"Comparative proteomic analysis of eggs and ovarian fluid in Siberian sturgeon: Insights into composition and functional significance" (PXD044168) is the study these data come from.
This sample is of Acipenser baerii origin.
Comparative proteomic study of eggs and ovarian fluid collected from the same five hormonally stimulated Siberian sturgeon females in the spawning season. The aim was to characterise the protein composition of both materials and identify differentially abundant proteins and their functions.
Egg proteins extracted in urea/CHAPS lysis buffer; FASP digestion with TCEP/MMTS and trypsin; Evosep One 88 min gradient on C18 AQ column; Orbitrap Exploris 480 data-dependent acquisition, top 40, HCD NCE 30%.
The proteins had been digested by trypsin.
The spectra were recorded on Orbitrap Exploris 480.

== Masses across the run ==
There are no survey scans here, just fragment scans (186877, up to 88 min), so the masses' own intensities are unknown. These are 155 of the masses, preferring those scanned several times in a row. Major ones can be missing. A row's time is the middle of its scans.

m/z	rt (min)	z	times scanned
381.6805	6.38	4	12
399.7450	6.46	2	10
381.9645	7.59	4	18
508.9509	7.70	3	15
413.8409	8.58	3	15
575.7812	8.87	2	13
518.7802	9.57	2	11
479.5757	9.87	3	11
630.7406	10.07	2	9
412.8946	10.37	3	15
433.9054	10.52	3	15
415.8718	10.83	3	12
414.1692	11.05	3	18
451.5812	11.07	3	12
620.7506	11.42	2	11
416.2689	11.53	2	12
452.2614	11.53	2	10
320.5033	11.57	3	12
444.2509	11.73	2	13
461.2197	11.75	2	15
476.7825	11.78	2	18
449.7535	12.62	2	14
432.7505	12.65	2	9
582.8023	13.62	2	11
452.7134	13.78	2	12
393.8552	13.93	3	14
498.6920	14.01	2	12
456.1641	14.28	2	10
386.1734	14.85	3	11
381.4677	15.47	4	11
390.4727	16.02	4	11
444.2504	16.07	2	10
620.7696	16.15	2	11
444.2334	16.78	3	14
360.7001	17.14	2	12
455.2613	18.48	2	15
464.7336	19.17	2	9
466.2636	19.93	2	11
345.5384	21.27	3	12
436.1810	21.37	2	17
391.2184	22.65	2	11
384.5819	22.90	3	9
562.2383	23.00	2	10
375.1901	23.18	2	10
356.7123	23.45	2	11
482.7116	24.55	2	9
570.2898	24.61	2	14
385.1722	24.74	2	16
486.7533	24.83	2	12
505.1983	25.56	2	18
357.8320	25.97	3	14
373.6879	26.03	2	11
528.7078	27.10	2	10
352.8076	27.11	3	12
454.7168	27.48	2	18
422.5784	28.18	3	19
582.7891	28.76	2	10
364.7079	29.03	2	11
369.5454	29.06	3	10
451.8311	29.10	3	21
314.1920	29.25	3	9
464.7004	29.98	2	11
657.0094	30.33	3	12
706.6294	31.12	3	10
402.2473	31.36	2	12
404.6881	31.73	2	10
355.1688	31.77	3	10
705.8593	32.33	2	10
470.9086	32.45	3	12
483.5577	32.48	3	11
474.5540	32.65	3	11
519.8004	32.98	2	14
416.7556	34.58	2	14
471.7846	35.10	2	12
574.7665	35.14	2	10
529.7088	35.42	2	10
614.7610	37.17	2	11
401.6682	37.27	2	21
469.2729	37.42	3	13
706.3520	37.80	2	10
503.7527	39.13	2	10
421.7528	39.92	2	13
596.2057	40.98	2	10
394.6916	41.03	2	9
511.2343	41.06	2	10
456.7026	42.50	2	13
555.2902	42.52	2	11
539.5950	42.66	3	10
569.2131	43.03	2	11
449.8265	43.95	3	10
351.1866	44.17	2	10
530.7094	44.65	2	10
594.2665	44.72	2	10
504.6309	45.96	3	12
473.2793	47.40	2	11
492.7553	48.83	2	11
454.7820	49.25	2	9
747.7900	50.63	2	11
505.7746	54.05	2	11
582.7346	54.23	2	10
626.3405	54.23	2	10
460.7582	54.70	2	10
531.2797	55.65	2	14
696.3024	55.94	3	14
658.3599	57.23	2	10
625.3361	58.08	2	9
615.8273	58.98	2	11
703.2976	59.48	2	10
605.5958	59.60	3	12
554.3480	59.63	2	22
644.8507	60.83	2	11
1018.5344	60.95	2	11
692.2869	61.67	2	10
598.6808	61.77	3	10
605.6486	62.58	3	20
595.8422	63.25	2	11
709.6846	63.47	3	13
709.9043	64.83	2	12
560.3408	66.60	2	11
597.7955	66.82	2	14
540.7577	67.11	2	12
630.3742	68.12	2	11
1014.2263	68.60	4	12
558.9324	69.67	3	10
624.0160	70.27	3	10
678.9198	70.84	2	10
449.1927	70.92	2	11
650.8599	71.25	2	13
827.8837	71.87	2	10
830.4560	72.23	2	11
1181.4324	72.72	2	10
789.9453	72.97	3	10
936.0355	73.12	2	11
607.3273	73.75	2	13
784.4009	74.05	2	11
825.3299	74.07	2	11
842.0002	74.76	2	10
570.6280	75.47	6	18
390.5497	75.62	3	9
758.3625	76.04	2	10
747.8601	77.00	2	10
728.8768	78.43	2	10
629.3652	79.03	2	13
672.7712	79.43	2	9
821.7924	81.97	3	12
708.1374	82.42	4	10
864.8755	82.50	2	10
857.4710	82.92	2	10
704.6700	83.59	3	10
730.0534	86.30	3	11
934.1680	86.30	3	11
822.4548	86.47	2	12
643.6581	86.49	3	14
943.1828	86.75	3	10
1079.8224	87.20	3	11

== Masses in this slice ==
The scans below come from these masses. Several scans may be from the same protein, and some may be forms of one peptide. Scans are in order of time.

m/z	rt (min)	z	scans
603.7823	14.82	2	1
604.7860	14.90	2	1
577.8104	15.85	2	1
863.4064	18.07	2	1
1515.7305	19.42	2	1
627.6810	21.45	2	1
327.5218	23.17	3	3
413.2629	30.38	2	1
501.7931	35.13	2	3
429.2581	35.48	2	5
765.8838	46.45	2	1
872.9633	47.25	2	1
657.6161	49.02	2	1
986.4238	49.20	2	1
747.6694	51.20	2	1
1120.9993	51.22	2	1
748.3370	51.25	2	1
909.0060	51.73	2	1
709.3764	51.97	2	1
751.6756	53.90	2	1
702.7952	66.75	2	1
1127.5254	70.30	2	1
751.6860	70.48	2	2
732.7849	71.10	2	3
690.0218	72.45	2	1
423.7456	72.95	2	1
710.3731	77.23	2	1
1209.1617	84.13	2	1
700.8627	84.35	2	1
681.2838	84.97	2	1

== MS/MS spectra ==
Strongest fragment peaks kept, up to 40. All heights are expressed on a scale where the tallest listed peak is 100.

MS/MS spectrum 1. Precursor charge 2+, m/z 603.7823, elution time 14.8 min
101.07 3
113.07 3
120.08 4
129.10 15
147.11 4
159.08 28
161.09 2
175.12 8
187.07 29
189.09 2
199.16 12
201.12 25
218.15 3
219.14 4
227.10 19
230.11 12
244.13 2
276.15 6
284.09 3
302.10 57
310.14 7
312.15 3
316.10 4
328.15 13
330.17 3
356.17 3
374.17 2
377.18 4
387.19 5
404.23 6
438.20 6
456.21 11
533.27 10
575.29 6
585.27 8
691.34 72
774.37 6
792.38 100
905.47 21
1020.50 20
Peaks accounted for: {"imm(Q)": 101.07, "a2": 159.08, "internal TS-CO": 161.09, "y1": 175.12, "b2": 187.07, "internal TS": 189.09, "internal QT": 230.11, "b3-H2O": 284.09, "b3": 302.10, "internal DLT-H2O": 312.15, "internal DLT": 330.17, "y3": 404.23, "y4": 533.27, "y6": 691.34, "y7-H2O": 774.37, "y7": 792.38, "y8": 905.47, "y9": 1020.50}
Leading candidate: DADLTSAEQTR [99%]
Protein: GDP-L-fucose synthase (EOD39_9172, A0A444U1K3, Acipenser ruthenus)

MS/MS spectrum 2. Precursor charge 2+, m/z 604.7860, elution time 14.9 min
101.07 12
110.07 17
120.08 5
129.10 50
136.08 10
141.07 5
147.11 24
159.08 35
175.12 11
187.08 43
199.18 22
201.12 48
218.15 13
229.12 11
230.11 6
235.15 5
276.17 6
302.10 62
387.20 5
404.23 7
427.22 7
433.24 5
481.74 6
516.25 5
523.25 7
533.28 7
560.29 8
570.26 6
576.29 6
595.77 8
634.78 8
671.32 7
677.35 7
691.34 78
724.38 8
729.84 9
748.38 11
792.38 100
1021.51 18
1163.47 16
Peaks accounted for: {"imm(Q)": 101.07, "a2": 159.08, "y1": 175.12, "internal DL-CO": 201.12, "internal DL": 229.12, "internal QT": 230.11, "y2": 276.17, "b3": 302.10, "y3-NH3": 387.20, "y3": 404.23, "y4": 533.28, "y6": 691.34, "y7": 792.38}
Leading candidate: DADLTSAEQTR via the M+2 peak [99%]
Protein: GDP-L-fucose synthase (EOD39_9172, A0A444U1K3, Acipenser ruthenus)

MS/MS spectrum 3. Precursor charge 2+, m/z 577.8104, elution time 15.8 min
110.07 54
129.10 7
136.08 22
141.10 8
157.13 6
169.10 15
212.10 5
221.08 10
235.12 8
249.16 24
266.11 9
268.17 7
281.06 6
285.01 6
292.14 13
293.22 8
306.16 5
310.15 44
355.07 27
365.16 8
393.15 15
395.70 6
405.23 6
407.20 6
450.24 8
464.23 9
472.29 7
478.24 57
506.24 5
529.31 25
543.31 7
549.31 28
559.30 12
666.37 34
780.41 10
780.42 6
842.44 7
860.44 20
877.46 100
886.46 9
Peaks accounted for: {"imm(H)": 110.07, "imm(Y)": 136.08, "internal PN": 212.10, "a2": 249.16, "internal GPL": 268.17, "internal HGP": 292.14, "internal HGPL": 405.23, "y4": 472.29, "y5": 529.31, "y6": 666.37, "y7": 780.41, "y8-NH3": 860.44, "y8": 877.46}
Leading candidate: YIPNHGPLSR via the M+1 peak [99%]
Protein: 60S ribosomal protein L10 (EOD39_12331, A0A444ULG9, Acipenser ruthenus)

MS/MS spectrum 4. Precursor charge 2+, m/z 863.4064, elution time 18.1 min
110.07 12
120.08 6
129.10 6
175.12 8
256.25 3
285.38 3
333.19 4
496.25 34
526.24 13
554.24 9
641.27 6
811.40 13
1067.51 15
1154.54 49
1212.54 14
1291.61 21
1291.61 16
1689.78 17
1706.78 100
Peaks accounted for: {"imm(H)": 110.07, "imm(F)": 120.08, "y1": 175.12, "y3": 333.19, "y4": 496.25, "b5-NH3": 554.24, "b6-NH3": 641.27, "y7": 811.40, "y9": 1067.51, "y10": 1154.54, "b11-NH3": 1212.54, "y11": 1291.61}
Leading candidate: QGTFHSQQSLDYGTR via the M+1 peak [99%]
Protein: Succinate--CoA ligase [ADP/GDP-forming] subunit alpha, mitochondrial (SUCLG1, A0A444TZ04, Acipenser ruthenus)

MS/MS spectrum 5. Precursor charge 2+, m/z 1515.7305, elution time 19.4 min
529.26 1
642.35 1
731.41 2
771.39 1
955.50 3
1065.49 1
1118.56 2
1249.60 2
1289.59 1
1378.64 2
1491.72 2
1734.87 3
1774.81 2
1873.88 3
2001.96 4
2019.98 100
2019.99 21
Peaks accounted for: {"y8": 955.50, "b18 2+": 1065.49, "y9": 1118.56, "y10": 1249.60, "y11": 1378.64, "y12": 1491.72}
Leading candidate: EDAM[Oxidation]LEYLKIAQDLEMYGVNYFDIK via the M+3 peak [90%]
Protein: Ezrin-like isoform X1 (EZR, A0AAD8GC81, Acipenser oxyrinchus)

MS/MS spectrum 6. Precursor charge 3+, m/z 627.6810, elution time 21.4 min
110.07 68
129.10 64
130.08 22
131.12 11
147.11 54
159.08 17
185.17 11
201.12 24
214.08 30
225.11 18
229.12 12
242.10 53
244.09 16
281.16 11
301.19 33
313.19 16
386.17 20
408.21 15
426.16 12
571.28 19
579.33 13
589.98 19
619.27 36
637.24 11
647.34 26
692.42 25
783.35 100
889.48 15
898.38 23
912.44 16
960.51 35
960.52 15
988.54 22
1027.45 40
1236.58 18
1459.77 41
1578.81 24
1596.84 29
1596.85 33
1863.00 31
Peaks accounted for: {"imm(H)": 110.07, "y1-H2O": 129.10, "y1-NH3": 130.08, "y1": 147.11, "b6-H2O 2+": 281.16, "b6": 579.33, "y5": 647.34, "b7": 692.42, "y7": 889.48, "y8": 960.51, "y13": 1459.77, "y14-H2O": 1578.81, "y14": 1596.84}
Leading candidate: LGIHSALLDANKDEQKK via the M+1 peak [99%]
Protein: Glutaredoxin-related protein 5, mitochondrial (EOD39_21413, A0A444USS0, Acipenser ruthenus)

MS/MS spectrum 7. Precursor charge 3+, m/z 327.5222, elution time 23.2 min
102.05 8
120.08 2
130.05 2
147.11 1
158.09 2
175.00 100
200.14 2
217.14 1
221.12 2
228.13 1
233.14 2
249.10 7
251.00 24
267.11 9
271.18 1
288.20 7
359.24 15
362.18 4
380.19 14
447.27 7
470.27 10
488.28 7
Peaks accounted for: {"a1": 102.05, "y1-NH3": 158.09, "b2-H2O": 249.10, "b2": 267.11, "y2-NH3": 271.18, "y2": 288.20, "y3": 359.24, "b3-H2O": 362.18, "b3": 380.19, "y4-H2O": 470.27, "y4": 488.28}
Leading candidate: EHIIEALR [99%]
Protein: 60S ribosomal protein L10 (EOD39_12331, A0A444ULG9, Acipenser ruthenus)

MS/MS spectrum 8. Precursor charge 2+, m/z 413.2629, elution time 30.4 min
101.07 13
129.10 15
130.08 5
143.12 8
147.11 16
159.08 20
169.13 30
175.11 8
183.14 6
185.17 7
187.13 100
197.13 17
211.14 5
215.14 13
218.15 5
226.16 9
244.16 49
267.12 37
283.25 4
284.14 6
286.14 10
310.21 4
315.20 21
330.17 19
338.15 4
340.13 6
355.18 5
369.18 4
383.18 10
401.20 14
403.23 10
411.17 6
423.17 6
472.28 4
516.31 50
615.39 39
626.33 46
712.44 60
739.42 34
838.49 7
Peaks accounted for: {"b2": 211.14, "b3": 310.21, "y3": 403.23, "y4": 516.31, "y5": 615.39, "y6": 712.44}
Leading candidate: IPVIVER [35%]; LPVIVER [35%]
Protein: Microtubule-associated proteins 1A/1B light chain 3C (EOD39_19893, A0A444UWV7, Acipenser ruthenus), if the peptide is right

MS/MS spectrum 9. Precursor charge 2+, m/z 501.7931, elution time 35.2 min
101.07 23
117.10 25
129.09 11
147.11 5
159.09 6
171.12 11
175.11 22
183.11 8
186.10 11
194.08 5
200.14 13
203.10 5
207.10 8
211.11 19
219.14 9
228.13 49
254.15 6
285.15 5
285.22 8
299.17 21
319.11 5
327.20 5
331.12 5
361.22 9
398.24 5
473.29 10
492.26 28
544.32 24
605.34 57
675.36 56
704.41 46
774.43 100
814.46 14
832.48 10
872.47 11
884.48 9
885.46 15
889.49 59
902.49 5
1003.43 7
Peaks accounted for: {"imm(Q)": 101.07, "internal GQV": 285.15, "b3": 299.17, "y3": 361.22, "b4": 398.24, "y4": 492.26, "y5": 605.34, "y6": 704.41, "y7-H2O": 814.46, "y7": 832.48, "y8-NH3": 872.47, "y8": 889.49}
Leading candidate: IGQVIMSVR [99%]
Protein: 60S ribosomal protein L10 (EOD39_12331, A0A444ULG9, Acipenser ruthenus)
Probably co-isolated: VQVMAANLR, charge 2, m/z 501.28; its peaks: b2 228.13, b3 327.20, y4 473.29, y5 544.32, y6 675.36, y7 774.43, y8 902.49

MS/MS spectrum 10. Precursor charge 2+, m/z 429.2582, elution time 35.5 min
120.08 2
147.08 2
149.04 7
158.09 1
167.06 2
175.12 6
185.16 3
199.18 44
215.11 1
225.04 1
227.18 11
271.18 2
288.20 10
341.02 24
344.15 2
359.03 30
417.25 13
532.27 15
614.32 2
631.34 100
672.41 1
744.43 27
Peaks accounted for: {"y1-NH3": 158.09, "y1": 175.12, "a2": 199.18, "b2": 227.18, "y2-NH3": 271.18, "y2": 288.20, "internal VDE": 344.15, "y3": 417.25, "y4": 532.27, "y5-NH3": 614.32, "y5": 631.34, "y6": 744.43}
Leading candidate: IIVDELR [75%]; ILVDELR [20%]
Protein: Small ribosomal subunit protein RACK1 (GNB2L1, A0AAD8FZB7, Acipenser oxyrinchus)

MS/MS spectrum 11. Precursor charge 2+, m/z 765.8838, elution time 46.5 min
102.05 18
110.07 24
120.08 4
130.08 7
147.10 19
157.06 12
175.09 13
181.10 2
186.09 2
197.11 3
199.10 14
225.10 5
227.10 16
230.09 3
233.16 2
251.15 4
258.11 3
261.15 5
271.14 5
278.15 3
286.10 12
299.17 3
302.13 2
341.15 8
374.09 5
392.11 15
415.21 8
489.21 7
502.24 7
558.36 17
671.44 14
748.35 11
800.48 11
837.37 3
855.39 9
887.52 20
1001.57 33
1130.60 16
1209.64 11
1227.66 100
Peaks accounted for: {"imm(E)": 102.05, "b2-H2O": 157.06, "internal GQ": 186.09, "internal EP": 227.10, "b3-H2O": 286.10, "internal LGQ": 299.17, "internal PEN": 341.15, "y5": 558.36, "y6": 671.44, "y7": 800.48, "y8": 887.52, "y9": 1001.57, "y10": 1130.60, "y11-H2O": 1209.64, "y11": 1227.66}
Leading candidate: SSEPENSELGQLIK [99%]
Protein: Glutaredoxin-related protein 5, mitochondrial (EOD39_21413, A0A444USS0, Acipenser ruthenus)

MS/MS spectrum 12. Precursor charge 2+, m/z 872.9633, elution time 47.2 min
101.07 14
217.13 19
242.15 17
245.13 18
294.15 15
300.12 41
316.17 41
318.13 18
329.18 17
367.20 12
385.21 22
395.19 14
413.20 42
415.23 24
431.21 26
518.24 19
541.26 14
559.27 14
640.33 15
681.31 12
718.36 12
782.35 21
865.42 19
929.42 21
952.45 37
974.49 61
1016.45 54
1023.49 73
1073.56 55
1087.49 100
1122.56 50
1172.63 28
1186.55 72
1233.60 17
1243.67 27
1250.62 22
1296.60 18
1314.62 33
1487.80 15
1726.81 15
Peaks accounted for: {"imm(Q)": 101.07, "y3-H2O": 329.18, "y9": 974.49, "y10": 1073.56, "y11": 1172.63, "y12": 1243.67, "y14": 1487.80}
Leading candidate: ASVPFAVVGSNQQIEAK [90%]
Protein: Septin-type G domain-containing protein (EOD39_6904, A0A662Z0P1, Acipenser ruthenus)
Probably co-isolated: ETSLQVASFTYSHM[Oxidation]K, charge 2, m/z 872.91; its peaks: y2 294.15, y3 431.21, b5 559.27, y5 681.31, y8 1016.45, y9 1087.49, y11 1314.62

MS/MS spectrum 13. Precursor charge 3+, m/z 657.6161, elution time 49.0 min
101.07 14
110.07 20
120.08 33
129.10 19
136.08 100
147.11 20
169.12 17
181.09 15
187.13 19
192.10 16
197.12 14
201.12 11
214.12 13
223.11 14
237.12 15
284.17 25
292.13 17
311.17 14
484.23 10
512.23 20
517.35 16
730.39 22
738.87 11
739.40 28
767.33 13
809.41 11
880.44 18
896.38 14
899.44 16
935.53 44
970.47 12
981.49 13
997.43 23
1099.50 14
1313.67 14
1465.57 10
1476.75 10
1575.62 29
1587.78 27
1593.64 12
Peaks accounted for: {"imm(Q)": 101.07, "imm(H)": 110.07, "imm(Y)": 136.08, "a2": 237.12, "y6": 767.33, "y7": 896.38, "y8": 997.43, "y13": 1593.64}
Leading candidate: YTIQDESHTEWASC[Methylthio]VR [90%]
Protein: Small ribosomal subunit protein RACK1 (GNB2L1, A0AAD8FZB7, Acipenser oxyrinchus)

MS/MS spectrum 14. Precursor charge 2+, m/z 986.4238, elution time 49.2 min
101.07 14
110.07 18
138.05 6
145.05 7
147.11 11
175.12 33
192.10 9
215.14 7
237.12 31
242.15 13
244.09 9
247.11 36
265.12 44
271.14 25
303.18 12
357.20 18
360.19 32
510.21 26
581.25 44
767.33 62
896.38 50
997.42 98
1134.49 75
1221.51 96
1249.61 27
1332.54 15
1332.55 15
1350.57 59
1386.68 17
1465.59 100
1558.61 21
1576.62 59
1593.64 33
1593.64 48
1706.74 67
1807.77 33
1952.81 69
Peaks accounted for: {"imm(Q)": 101.07, "imm(H)": 110.07, "y1": 175.12, "internal TI": 215.14, "a2": 237.12, "internal IQ": 242.15, "internal QD": 244.09, "b2-H2O": 247.11, "b2": 265.12, "b3-H2O": 360.19, "y4": 510.21, "y5": 581.25, "y6": 767.33, "y7": 896.38, "y8": 997.42, "y9": 1134.49, "y10": 1221.51, "y11-H2O": 1332.55, "y11": 1350.57, "y12": 1465.59, "y13-NH3": 1576.62, "y13": 1593.64, "y14": 1706.74, "y15": 1807.77}
Leading candidate: YTIQDESHTEWASC[Methylthio]VR via the M+1 peak [99%]
Protein: Small ribosomal subunit protein RACK1 (GNB2L1, A0AAD8FZB7, Acipenser oxyrinchus)

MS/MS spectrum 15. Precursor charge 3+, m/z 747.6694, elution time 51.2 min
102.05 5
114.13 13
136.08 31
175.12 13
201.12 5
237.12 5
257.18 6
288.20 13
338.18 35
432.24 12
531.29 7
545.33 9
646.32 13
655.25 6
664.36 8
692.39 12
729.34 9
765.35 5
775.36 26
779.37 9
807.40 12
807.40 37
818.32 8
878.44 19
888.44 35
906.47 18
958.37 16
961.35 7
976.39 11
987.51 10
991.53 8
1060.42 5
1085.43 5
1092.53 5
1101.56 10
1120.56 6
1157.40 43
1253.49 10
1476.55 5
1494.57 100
Peaks accounted for: {"imm(E)": 102.05, "imm(Y)": 136.08, "y1": 175.12, "y2": 288.20, "y4": 531.29, "y5": 646.32, "b6": 655.25, "y6": 775.36, "b7": 818.32, "y7": 888.44, "b9-H2O": 958.37, "b9": 976.39, "y8": 987.51, "y9": 1101.56, "b11": 1253.49}
Leading candidate: MHGVDDYASYNVLEDQDLR via the M+1 peak [99%]
Protein: Glutaredoxin-related protein 5, mitochondrial (EOD39_21413, A0A444USS0, Acipenser ruthenus)

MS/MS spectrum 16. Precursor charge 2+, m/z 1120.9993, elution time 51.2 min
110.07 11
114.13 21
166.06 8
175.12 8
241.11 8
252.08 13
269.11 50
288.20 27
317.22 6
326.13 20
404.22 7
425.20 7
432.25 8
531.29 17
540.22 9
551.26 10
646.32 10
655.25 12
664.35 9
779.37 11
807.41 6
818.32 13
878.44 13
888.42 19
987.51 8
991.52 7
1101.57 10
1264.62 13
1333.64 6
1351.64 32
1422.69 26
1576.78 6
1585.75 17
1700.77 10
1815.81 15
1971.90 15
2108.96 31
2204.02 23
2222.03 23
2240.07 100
Peaks accounted for: {"imm(H)": 110.07, "a2": 241.11, "b2": 269.11, "y2": 288.20, "b3": 326.13, "b4": 425.20, "y4": 531.29, "b5": 540.22, "y5": 646.32, "b6": 655.25, "b7": 818.32, "y8": 987.51, "y9": 1101.57, "y10": 1264.62, "y11-H2O": 1333.64, "y11": 1351.64, "y12": 1422.69, "y13": 1585.75, "y14": 1700.77, "y15": 1815.81, "y17": 1971.90, "y18": 2108.96}
Leading candidate: MHGVDDYASYNVLEDQDLR via the M+1 peak [99%]
Protein: Glutaredoxin-related protein 5, mitochondrial (EOD39_21413, A0A444USS0, Acipenser ruthenus)

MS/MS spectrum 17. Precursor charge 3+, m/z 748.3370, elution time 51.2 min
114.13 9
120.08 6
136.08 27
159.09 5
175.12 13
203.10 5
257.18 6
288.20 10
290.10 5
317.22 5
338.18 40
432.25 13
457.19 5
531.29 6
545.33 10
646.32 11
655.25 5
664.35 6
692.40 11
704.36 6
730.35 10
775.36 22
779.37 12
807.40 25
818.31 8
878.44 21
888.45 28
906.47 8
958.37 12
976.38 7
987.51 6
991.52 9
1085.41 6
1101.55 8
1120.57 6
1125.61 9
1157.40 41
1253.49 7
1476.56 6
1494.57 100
Peaks accounted for: {"imm(Y)": 136.08, "y2": 288.20, "y4": 531.29, "y5": 646.32, "b6": 655.25, "y6": 775.36, "b7": 818.31, "y7": 888.45, "b9-H2O": 958.37, "b9": 976.38, "y8": 987.51, "y9": 1101.55, "b11": 1253.49}
Leading candidate: MHGVDDYASYNVLEDQDLR via the M+3 peak [99%]
Protein: Glutaredoxin-related protein 5, mitochondrial (EOD39_21413, A0A444USS0, Acipenser ruthenus)

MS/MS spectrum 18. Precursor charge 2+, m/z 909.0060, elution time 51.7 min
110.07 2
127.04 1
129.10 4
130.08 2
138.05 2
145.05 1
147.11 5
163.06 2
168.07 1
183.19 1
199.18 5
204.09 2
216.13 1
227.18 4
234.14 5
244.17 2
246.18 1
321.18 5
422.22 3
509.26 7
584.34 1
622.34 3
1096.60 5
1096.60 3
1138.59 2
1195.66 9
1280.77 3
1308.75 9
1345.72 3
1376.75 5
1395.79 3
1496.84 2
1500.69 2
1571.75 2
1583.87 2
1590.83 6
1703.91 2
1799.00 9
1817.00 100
Peaks accounted for: {"y1-H2O": 129.10, "y1": 147.11, "a2": 199.18, "y2-H2O": 216.13, "b2": 227.18, "y2": 234.14, "y3": 321.18, "y4": 422.22, "y5": 509.26, "y6": 622.34, "b9": 1096.60, "b10": 1195.66, "b11": 1308.75, "y12": 1376.75, "b12": 1395.79, "b13": 1496.84, "b14": 1583.87, "y14": 1590.83, "y15": 1703.91, "precursor": 1817.00}
Leading candidate: IIVDELRQEVISTSSK [99%]
Protein: Small ribosomal subunit protein RACK1 (GNB2L1, A0AAD8FZB7, Acipenser oxyrinchus)

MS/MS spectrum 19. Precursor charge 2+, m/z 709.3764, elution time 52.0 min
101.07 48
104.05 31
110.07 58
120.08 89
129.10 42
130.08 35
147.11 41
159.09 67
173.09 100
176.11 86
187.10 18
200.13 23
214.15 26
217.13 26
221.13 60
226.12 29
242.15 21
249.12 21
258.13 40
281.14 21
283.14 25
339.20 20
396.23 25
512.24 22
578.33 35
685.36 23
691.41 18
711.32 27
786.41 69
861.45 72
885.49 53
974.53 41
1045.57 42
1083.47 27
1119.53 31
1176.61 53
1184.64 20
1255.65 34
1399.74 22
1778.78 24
Peaks accounted for: {"a1": 101.07, "imm(M)": 104.05, "a2": 214.15, "b2": 242.15, "y8": 861.45, "y9": 974.53, "y10": 1045.57, "y11": 1176.61}
Leading candidate: QLMALSSELAQAR [90%]
Protein: Ezrin-like isoform X1 (EZR, A0AAD8GC81, Acipenser oxyrinchus)

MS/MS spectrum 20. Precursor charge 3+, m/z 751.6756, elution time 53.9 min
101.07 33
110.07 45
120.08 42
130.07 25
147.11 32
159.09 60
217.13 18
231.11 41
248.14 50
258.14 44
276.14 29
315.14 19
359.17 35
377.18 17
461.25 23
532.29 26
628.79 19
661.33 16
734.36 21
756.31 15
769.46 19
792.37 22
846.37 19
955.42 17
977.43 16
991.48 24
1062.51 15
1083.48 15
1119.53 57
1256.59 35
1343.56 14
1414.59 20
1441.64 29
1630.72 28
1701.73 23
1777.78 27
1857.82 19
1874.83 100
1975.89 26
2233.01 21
Peaks accounted for: no assignments
Leading candidate: not identified

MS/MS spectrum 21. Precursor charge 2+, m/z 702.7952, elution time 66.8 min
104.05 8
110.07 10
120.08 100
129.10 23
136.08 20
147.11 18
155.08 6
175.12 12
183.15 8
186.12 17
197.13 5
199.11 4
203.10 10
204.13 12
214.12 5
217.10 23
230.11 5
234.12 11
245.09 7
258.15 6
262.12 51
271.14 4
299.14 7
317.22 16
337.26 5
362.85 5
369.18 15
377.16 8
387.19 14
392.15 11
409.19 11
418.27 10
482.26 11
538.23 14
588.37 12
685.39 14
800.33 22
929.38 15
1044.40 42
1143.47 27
Peaks accounted for: {"imm(M)": 104.05, "imm(F)": 120.08, "y1-H2O": 129.10, "y1": 147.11, "internal NV-CO": 186.12, "internal NV": 214.12, "a2": 234.12, "b2-NH3": 245.09, "b2": 262.12, "internal DEF": 392.15, "y3": 409.19, "y4": 538.23, "y6": 800.33, "y7": 929.38, "y8": 1044.40, "y9": 1143.47}
Leading candidate: FNVDEFDEMMK [99%]
Protein: a variant or close relative of 60S ribosomal protein L10 (EOD39_12331, A0A444ULG9, Acipenser ruthenus)

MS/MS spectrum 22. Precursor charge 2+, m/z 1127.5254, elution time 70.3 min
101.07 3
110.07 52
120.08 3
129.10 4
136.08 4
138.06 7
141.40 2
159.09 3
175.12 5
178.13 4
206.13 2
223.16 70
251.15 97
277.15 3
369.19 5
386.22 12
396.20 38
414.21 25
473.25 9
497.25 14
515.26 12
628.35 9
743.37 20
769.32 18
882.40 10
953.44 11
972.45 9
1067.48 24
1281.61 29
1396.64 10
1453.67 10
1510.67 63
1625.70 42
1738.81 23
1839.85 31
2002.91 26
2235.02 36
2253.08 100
Peaks accounted for: {"imm(H)": 110.07, "imm(F)": 120.08, "imm(Y)": 136.08, "y1": 175.12, "a2": 223.16, "b2": 251.15, "internal LY": 277.15, "y3-NH3": 369.19, "y3": 386.22, "b3-H2O": 396.20, "b3": 414.21, "y4": 473.25, "b4-H2O": 497.25, "b4": 515.26, "b5": 628.35, "b6": 743.37, "y6": 769.32, "y7": 882.40, "y8": 953.44, "b9": 972.45, "y9": 1067.48, "y11": 1281.61, "y12": 1396.64, "y13": 1453.67, "y14": 1510.67, "y15": 1625.70, "y16": 1738.81, "y17": 1839.85, "y18": 2002.91}
Leading candidate: HLYTLDGGDTINALC[Methylthio]FSPNR via the M+1 peak [99%]
Protein: Small ribosomal subunit protein RACK1 (GNB2L1, A0AAD8FZB7, Acipenser oxyrinchus)

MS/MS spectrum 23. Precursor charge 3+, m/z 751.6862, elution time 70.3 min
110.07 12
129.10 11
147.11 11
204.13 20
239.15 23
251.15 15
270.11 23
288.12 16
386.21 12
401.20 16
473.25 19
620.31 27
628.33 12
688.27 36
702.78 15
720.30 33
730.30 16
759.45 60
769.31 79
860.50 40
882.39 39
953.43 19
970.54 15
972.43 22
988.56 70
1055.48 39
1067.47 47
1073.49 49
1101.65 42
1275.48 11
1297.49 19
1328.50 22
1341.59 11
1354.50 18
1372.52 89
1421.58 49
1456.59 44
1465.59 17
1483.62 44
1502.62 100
Peaks accounted for: {"imm(H)": 110.07, "b2": 251.15, "y3": 386.21, "y4": 473.25, "y5": 620.31, "y6": 769.31, "y7": 882.39, "y8": 953.43, "b9": 972.43, "b10-H2O": 1055.48, "y9": 1067.47, "b10": 1073.49}
Leading candidate: HLYTLDGGDTINALC[Methylthio]FSPNR [99%]
Protein: Small ribosomal subunit protein RACK1 (GNB2L1, A0AAD8FZB7, Acipenser oxyrinchus)

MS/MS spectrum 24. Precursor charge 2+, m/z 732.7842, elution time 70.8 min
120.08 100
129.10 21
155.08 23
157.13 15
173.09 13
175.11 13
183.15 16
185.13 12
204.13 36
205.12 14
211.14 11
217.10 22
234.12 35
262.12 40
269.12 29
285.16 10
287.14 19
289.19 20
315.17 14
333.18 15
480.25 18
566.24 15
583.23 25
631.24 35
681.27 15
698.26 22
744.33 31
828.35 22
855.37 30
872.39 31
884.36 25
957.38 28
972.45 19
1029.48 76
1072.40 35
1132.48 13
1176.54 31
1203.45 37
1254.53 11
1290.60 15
Peaks accounted for: {"imm(F)": 120.08, "a2": 234.12, "b2": 262.12, "y4": 566.24, "y5": 681.27, "y7": 957.38, "y8": 1072.40, "y9": 1203.45}
Leading candidate: FNMDEFDEMMR [99%]
Protein: 60S ribosomal protein L10 (EOD39_12331, A0A444ULG9, Acipenser ruthenus)

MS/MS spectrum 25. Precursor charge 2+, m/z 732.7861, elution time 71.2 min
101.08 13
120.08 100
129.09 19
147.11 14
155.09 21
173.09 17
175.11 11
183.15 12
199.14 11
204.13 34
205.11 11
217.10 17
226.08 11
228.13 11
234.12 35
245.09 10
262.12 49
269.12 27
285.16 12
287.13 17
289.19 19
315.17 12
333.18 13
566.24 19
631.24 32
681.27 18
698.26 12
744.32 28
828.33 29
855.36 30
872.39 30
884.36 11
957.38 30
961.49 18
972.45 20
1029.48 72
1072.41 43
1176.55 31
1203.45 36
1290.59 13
The same precursor as scan 24 and at about the same time. Shared peaks include scan 24's b2, y4, y5, y7, y8 and y9.
Peaks accounted for: {"imm(F)": 120.08, "a2": 234.12, "b2-NH3": 245.09, "b2": 262.12, "y4": 566.24, "y5": 681.27, "y6": 828.33, "y7": 957.38, "y8": 1072.41, "y9": 1203.45}
Leading candidate: FNMDEFDEMMR [99%]
Protein: 60S ribosomal protein L10 (EOD39_12331, A0A444ULG9, Acipenser ruthenus)

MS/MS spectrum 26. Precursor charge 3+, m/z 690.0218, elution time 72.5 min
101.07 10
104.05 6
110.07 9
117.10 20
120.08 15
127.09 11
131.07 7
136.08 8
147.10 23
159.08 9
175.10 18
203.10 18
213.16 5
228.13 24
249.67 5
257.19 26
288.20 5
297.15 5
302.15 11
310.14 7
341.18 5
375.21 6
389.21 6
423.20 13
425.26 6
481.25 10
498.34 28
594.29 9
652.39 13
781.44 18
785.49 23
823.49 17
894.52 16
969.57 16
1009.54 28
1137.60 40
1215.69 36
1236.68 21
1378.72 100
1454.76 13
Peaks accounted for: {"imm(Q)": 101.07, "imm(M)": 104.05, "imm(H)": 110.07, "b2": 228.13, "y2": 288.20, "b3-H2O": 297.15, "y3": 425.26, "y5": 652.39, "y6": 781.44, "y7": 894.52, "y8": 1009.54, "y9": 1137.60, "y10": 1236.68}
Leading candidate: VQSAVESMVQDLELNHIR [99%]
Protein: Protein FAM136A (fam136a, A0AAD8CNR7, Acipenser oxyrinchus)

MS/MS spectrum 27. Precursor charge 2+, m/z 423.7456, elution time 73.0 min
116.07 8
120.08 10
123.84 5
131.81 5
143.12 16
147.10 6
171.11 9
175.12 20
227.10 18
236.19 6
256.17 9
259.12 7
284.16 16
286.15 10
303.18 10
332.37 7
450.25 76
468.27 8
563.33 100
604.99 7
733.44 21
Peaks accounted for: {"imm(F)": 120.08, "internal GL-CO": 143.12, "internal GL": 171.11, "y1": 175.12, "a3": 256.17, "b3": 284.16, "y2-NH3": 286.15, "y2": 303.18, "y3": 450.25, "y4": 563.33, "y6": 733.44}
Leading candidate: [Acetyl]-AGLLFQR [99%]
Protein: Transmembrane protein 256 (AOXY_G29734, A0AAD8CMQ4, Acipenser oxyrinchus)

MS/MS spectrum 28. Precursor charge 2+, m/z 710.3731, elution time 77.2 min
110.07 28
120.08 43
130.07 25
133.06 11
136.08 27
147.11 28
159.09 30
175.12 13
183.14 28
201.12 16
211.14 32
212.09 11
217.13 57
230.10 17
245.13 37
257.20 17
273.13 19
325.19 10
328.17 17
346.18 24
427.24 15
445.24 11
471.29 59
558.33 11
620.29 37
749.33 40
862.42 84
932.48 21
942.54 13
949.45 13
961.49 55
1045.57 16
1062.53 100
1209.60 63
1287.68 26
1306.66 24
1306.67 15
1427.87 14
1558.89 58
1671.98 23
Peaks accounted for: {"imm(F)": 120.08, "internal TV": 201.12, "b2": 211.14, "internal PF-CO": 217.13, "internal PF": 245.13, "internal PNI": 325.19, "internal PFT-H2O": 328.17, "internal PFT": 346.18, "internal PFTV": 445.24, "y4": 471.29, "b5": 558.33, "y5": 620.29, "y6": 749.33, "y7": 862.42, "b8": 949.45, "y8": 961.49, "y9": 1062.53, "y10": 1209.60, "y11": 1306.66}
Leading candidate: IPFTVLEC[Methylthio]PNIK [99%]
Protein: Oligosaccharyltransferase complex subunit (ostc-b, A0AAD8GHX2, Acipenser oxyrinchus)

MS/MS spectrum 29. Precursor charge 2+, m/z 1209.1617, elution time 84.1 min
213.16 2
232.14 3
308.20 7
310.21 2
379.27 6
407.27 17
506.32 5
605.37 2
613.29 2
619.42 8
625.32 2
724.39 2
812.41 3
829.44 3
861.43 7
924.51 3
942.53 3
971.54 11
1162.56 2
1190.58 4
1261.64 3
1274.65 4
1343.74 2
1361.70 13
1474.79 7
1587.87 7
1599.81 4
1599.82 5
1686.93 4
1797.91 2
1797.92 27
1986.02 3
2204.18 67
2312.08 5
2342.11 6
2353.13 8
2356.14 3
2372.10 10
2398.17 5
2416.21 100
Peaks accounted for: {"b6-H2O": 613.29, "b8-NH3": 812.41, "b8": 829.44, "b9-H2O": 924.51, "b9": 942.53, "y9": 971.54, "y12": 1274.65, "y13": 1361.70, "y14": 1474.79, "y15": 1587.87, "y16": 1686.93}
Leading candidate: LSSNTQVVLLSATMPADVLEVTK via the M+1 peak [90%]
Protein: RNA helicase (EIF4A1, A0AAD8CL73, Acipenser oxyrinchus)

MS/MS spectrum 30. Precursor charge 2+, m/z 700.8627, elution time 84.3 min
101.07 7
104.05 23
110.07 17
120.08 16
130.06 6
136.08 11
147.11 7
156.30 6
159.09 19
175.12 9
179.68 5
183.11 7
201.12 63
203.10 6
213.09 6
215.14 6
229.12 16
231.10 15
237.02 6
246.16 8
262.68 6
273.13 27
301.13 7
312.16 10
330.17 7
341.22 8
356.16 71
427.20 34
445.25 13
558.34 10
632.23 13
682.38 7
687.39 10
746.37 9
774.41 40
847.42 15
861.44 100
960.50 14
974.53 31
Peaks accounted for: {"imm(Q)": 101.07, "imm(M)": 104.05, "y1": 175.12, "internal LS-H2O": 183.11, "internal LS": 201.12, "y2": 246.16, "b3": 356.16, "b4": 427.20, "y4": 445.25, "y5": 558.34, "y6": 687.39, "y7": 774.41, "y8": 861.44, "y9": 974.53}
Leading candidate: [Gln->pyro-Glu]-QLMALSSELAQAR [99%]
Protein: Ezrin-like isoform X1 (EZR, A0AAD8GC81, Acipenser oxyrinchus)
Probably co-isolated: DITETEAAQALLTAM[Oxidation]HLMK, charge 3, m/z 701.69; its peaks: y1 147.11, b2 229.12, b3 330.17, y6 746.37, y7 847.42, y8 960.50

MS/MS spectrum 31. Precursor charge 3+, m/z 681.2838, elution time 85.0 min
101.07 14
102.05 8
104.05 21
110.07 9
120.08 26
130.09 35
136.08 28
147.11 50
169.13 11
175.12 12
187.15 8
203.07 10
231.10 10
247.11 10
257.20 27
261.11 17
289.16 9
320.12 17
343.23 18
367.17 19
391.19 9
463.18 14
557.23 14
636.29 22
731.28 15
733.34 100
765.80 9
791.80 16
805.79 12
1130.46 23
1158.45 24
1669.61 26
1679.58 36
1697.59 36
Peaks accounted for: no assignments
Leading candidate: not identified

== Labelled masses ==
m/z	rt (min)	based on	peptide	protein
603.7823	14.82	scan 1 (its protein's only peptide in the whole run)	DADLTSAEQTR	GDP-L-fucose synthase (A0A444U1K3) (rests on one peptide)
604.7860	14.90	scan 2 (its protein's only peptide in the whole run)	DADLTSAEQTR via the M+2 peak	GDP-L-fucose synthase (A0A444U1K3) (rests on one peptide)
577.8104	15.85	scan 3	YIPNHGPLSR via the M+1 peak	60S ribosomal protein L10 (A0A444ULG9)
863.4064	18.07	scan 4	QGTFHSQQSLDYGTR via the M+1 peak	SUCLG1
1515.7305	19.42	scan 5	EDAM[Oxidation]LEYLKIAQDLEMYGVNYFDIK via the M+3 peak	EZR
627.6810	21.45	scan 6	LGIHSALLDANKDEQKK via the M+1 peak	Glutaredoxin-related protein 5, mitochondrial (A0A444USS0)
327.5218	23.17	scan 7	EHIIEALR	60S ribosomal protein L10 (A0A444ULG9)
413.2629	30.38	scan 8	IPVIVER (only a guess)	Microtubule-associated proteins 1A/1B light chain 3C (A0A444UWV7), if the peptide is right
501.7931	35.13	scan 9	IGQVIMSVR	60S ribosomal protein L10 (A0A444ULG9)
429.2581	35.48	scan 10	IIVDELR (I or L uncertain)	GNB2L1
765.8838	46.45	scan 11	SSEPENSELGQLIK	Glutaredoxin-related protein 5, mitochondrial (A0A444USS0)
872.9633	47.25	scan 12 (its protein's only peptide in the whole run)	ASVPFAVVGSNQQIEAK	Septin-type G domain-containing protein (A0A662Z0P1) (rests on one peptide)
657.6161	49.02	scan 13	YTIQDESHTEWASC[Methylthio]VR	GNB2L1
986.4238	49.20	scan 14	YTIQDESHTEWASC[Methylthio]VR via the M+1 peak	GNB2L1
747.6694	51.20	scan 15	MHGVDDYASYNVLEDQDLR via the M+1 peak	Glutaredoxin-related protein 5, mitochondrial (A0A444USS0)
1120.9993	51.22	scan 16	MHGVDDYASYNVLEDQDLR via the M+1 peak	Glutaredoxin-related protein 5, mitochondrial (A0A444USS0)
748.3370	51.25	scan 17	MHGVDDYASYNVLEDQDLR via the M+3 peak	Glutaredoxin-related protein 5, mitochondrial (A0A444USS0)
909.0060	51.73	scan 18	IIVDELRQEVISTSSK	GNB2L1
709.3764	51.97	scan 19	QLMALSSELAQAR	EZR
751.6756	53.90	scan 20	unknown	-
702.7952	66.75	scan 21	FNVDEFDEMMK	a variant or close relative of 60S ribosomal protein L10 (A0A444ULG9)
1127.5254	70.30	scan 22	HLYTLDGGDTINALC[Methylthio]FSPNR via the M+1 peak	GNB2L1
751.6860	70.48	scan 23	HLYTLDGGDTINALC[Methylthio]FSPNR	GNB2L1
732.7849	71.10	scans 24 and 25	FNMDEFDEMMR	60S ribosomal protein L10 (A0A444ULG9)
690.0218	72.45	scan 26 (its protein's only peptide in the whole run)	VQSAVESMVQDLELNHIR	fam136a (rests on one peptide)
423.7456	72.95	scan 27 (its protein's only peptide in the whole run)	[Acetyl]-AGLLFQR	Transmembrane protein 256 (A0AAD8CMQ4) (rests on one peptide)
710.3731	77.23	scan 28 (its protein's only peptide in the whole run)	IPFTVLEC[Methylthio]PNIK	ostc-b (rests on one peptide)
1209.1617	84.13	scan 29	LSSNTQVVLLSATMPADVLEVTK via the M+1 peak	EIF4A1
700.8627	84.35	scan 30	[Gln->pyro-Glu]-QLMALSSELAQAR	EZR
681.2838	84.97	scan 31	unknown	-

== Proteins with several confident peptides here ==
- Scans 3, 7, 9, 21, 24 and 25: 5 peptides of 60S ribosomal protein L10 (EOD39_12331, A0A444ULG9, Acipenser ruthenus) or of its close relatives.
- Scans 5, 19 and 30: 2 peptides of Ezrin-like isoform X1 (EZR, A0AAD8GC81, Acipenser oxyrinchus). These scans cover residues 185-209 and 528-540 of its 584 residues.
- Scans 6, 11, 15, 16 and 17: 3 peptides of Glutaredoxin-related protein 5, mitochondrial (EOD39_21413, A0A444USS0, Acipenser ruthenus). These scans cover residues 40-53, 82-100 and 144-160 of its 160 residues.
- Scans 10, 13, 14, 18, 22 and 23: 4 peptides of Small ribosomal subunit protein RACK1 (GNB2L1, A0AAD8FZB7, Acipenser oxyrinchus). These scans cover residues 140-155, 226-245 and 265-280 of its 317 residues.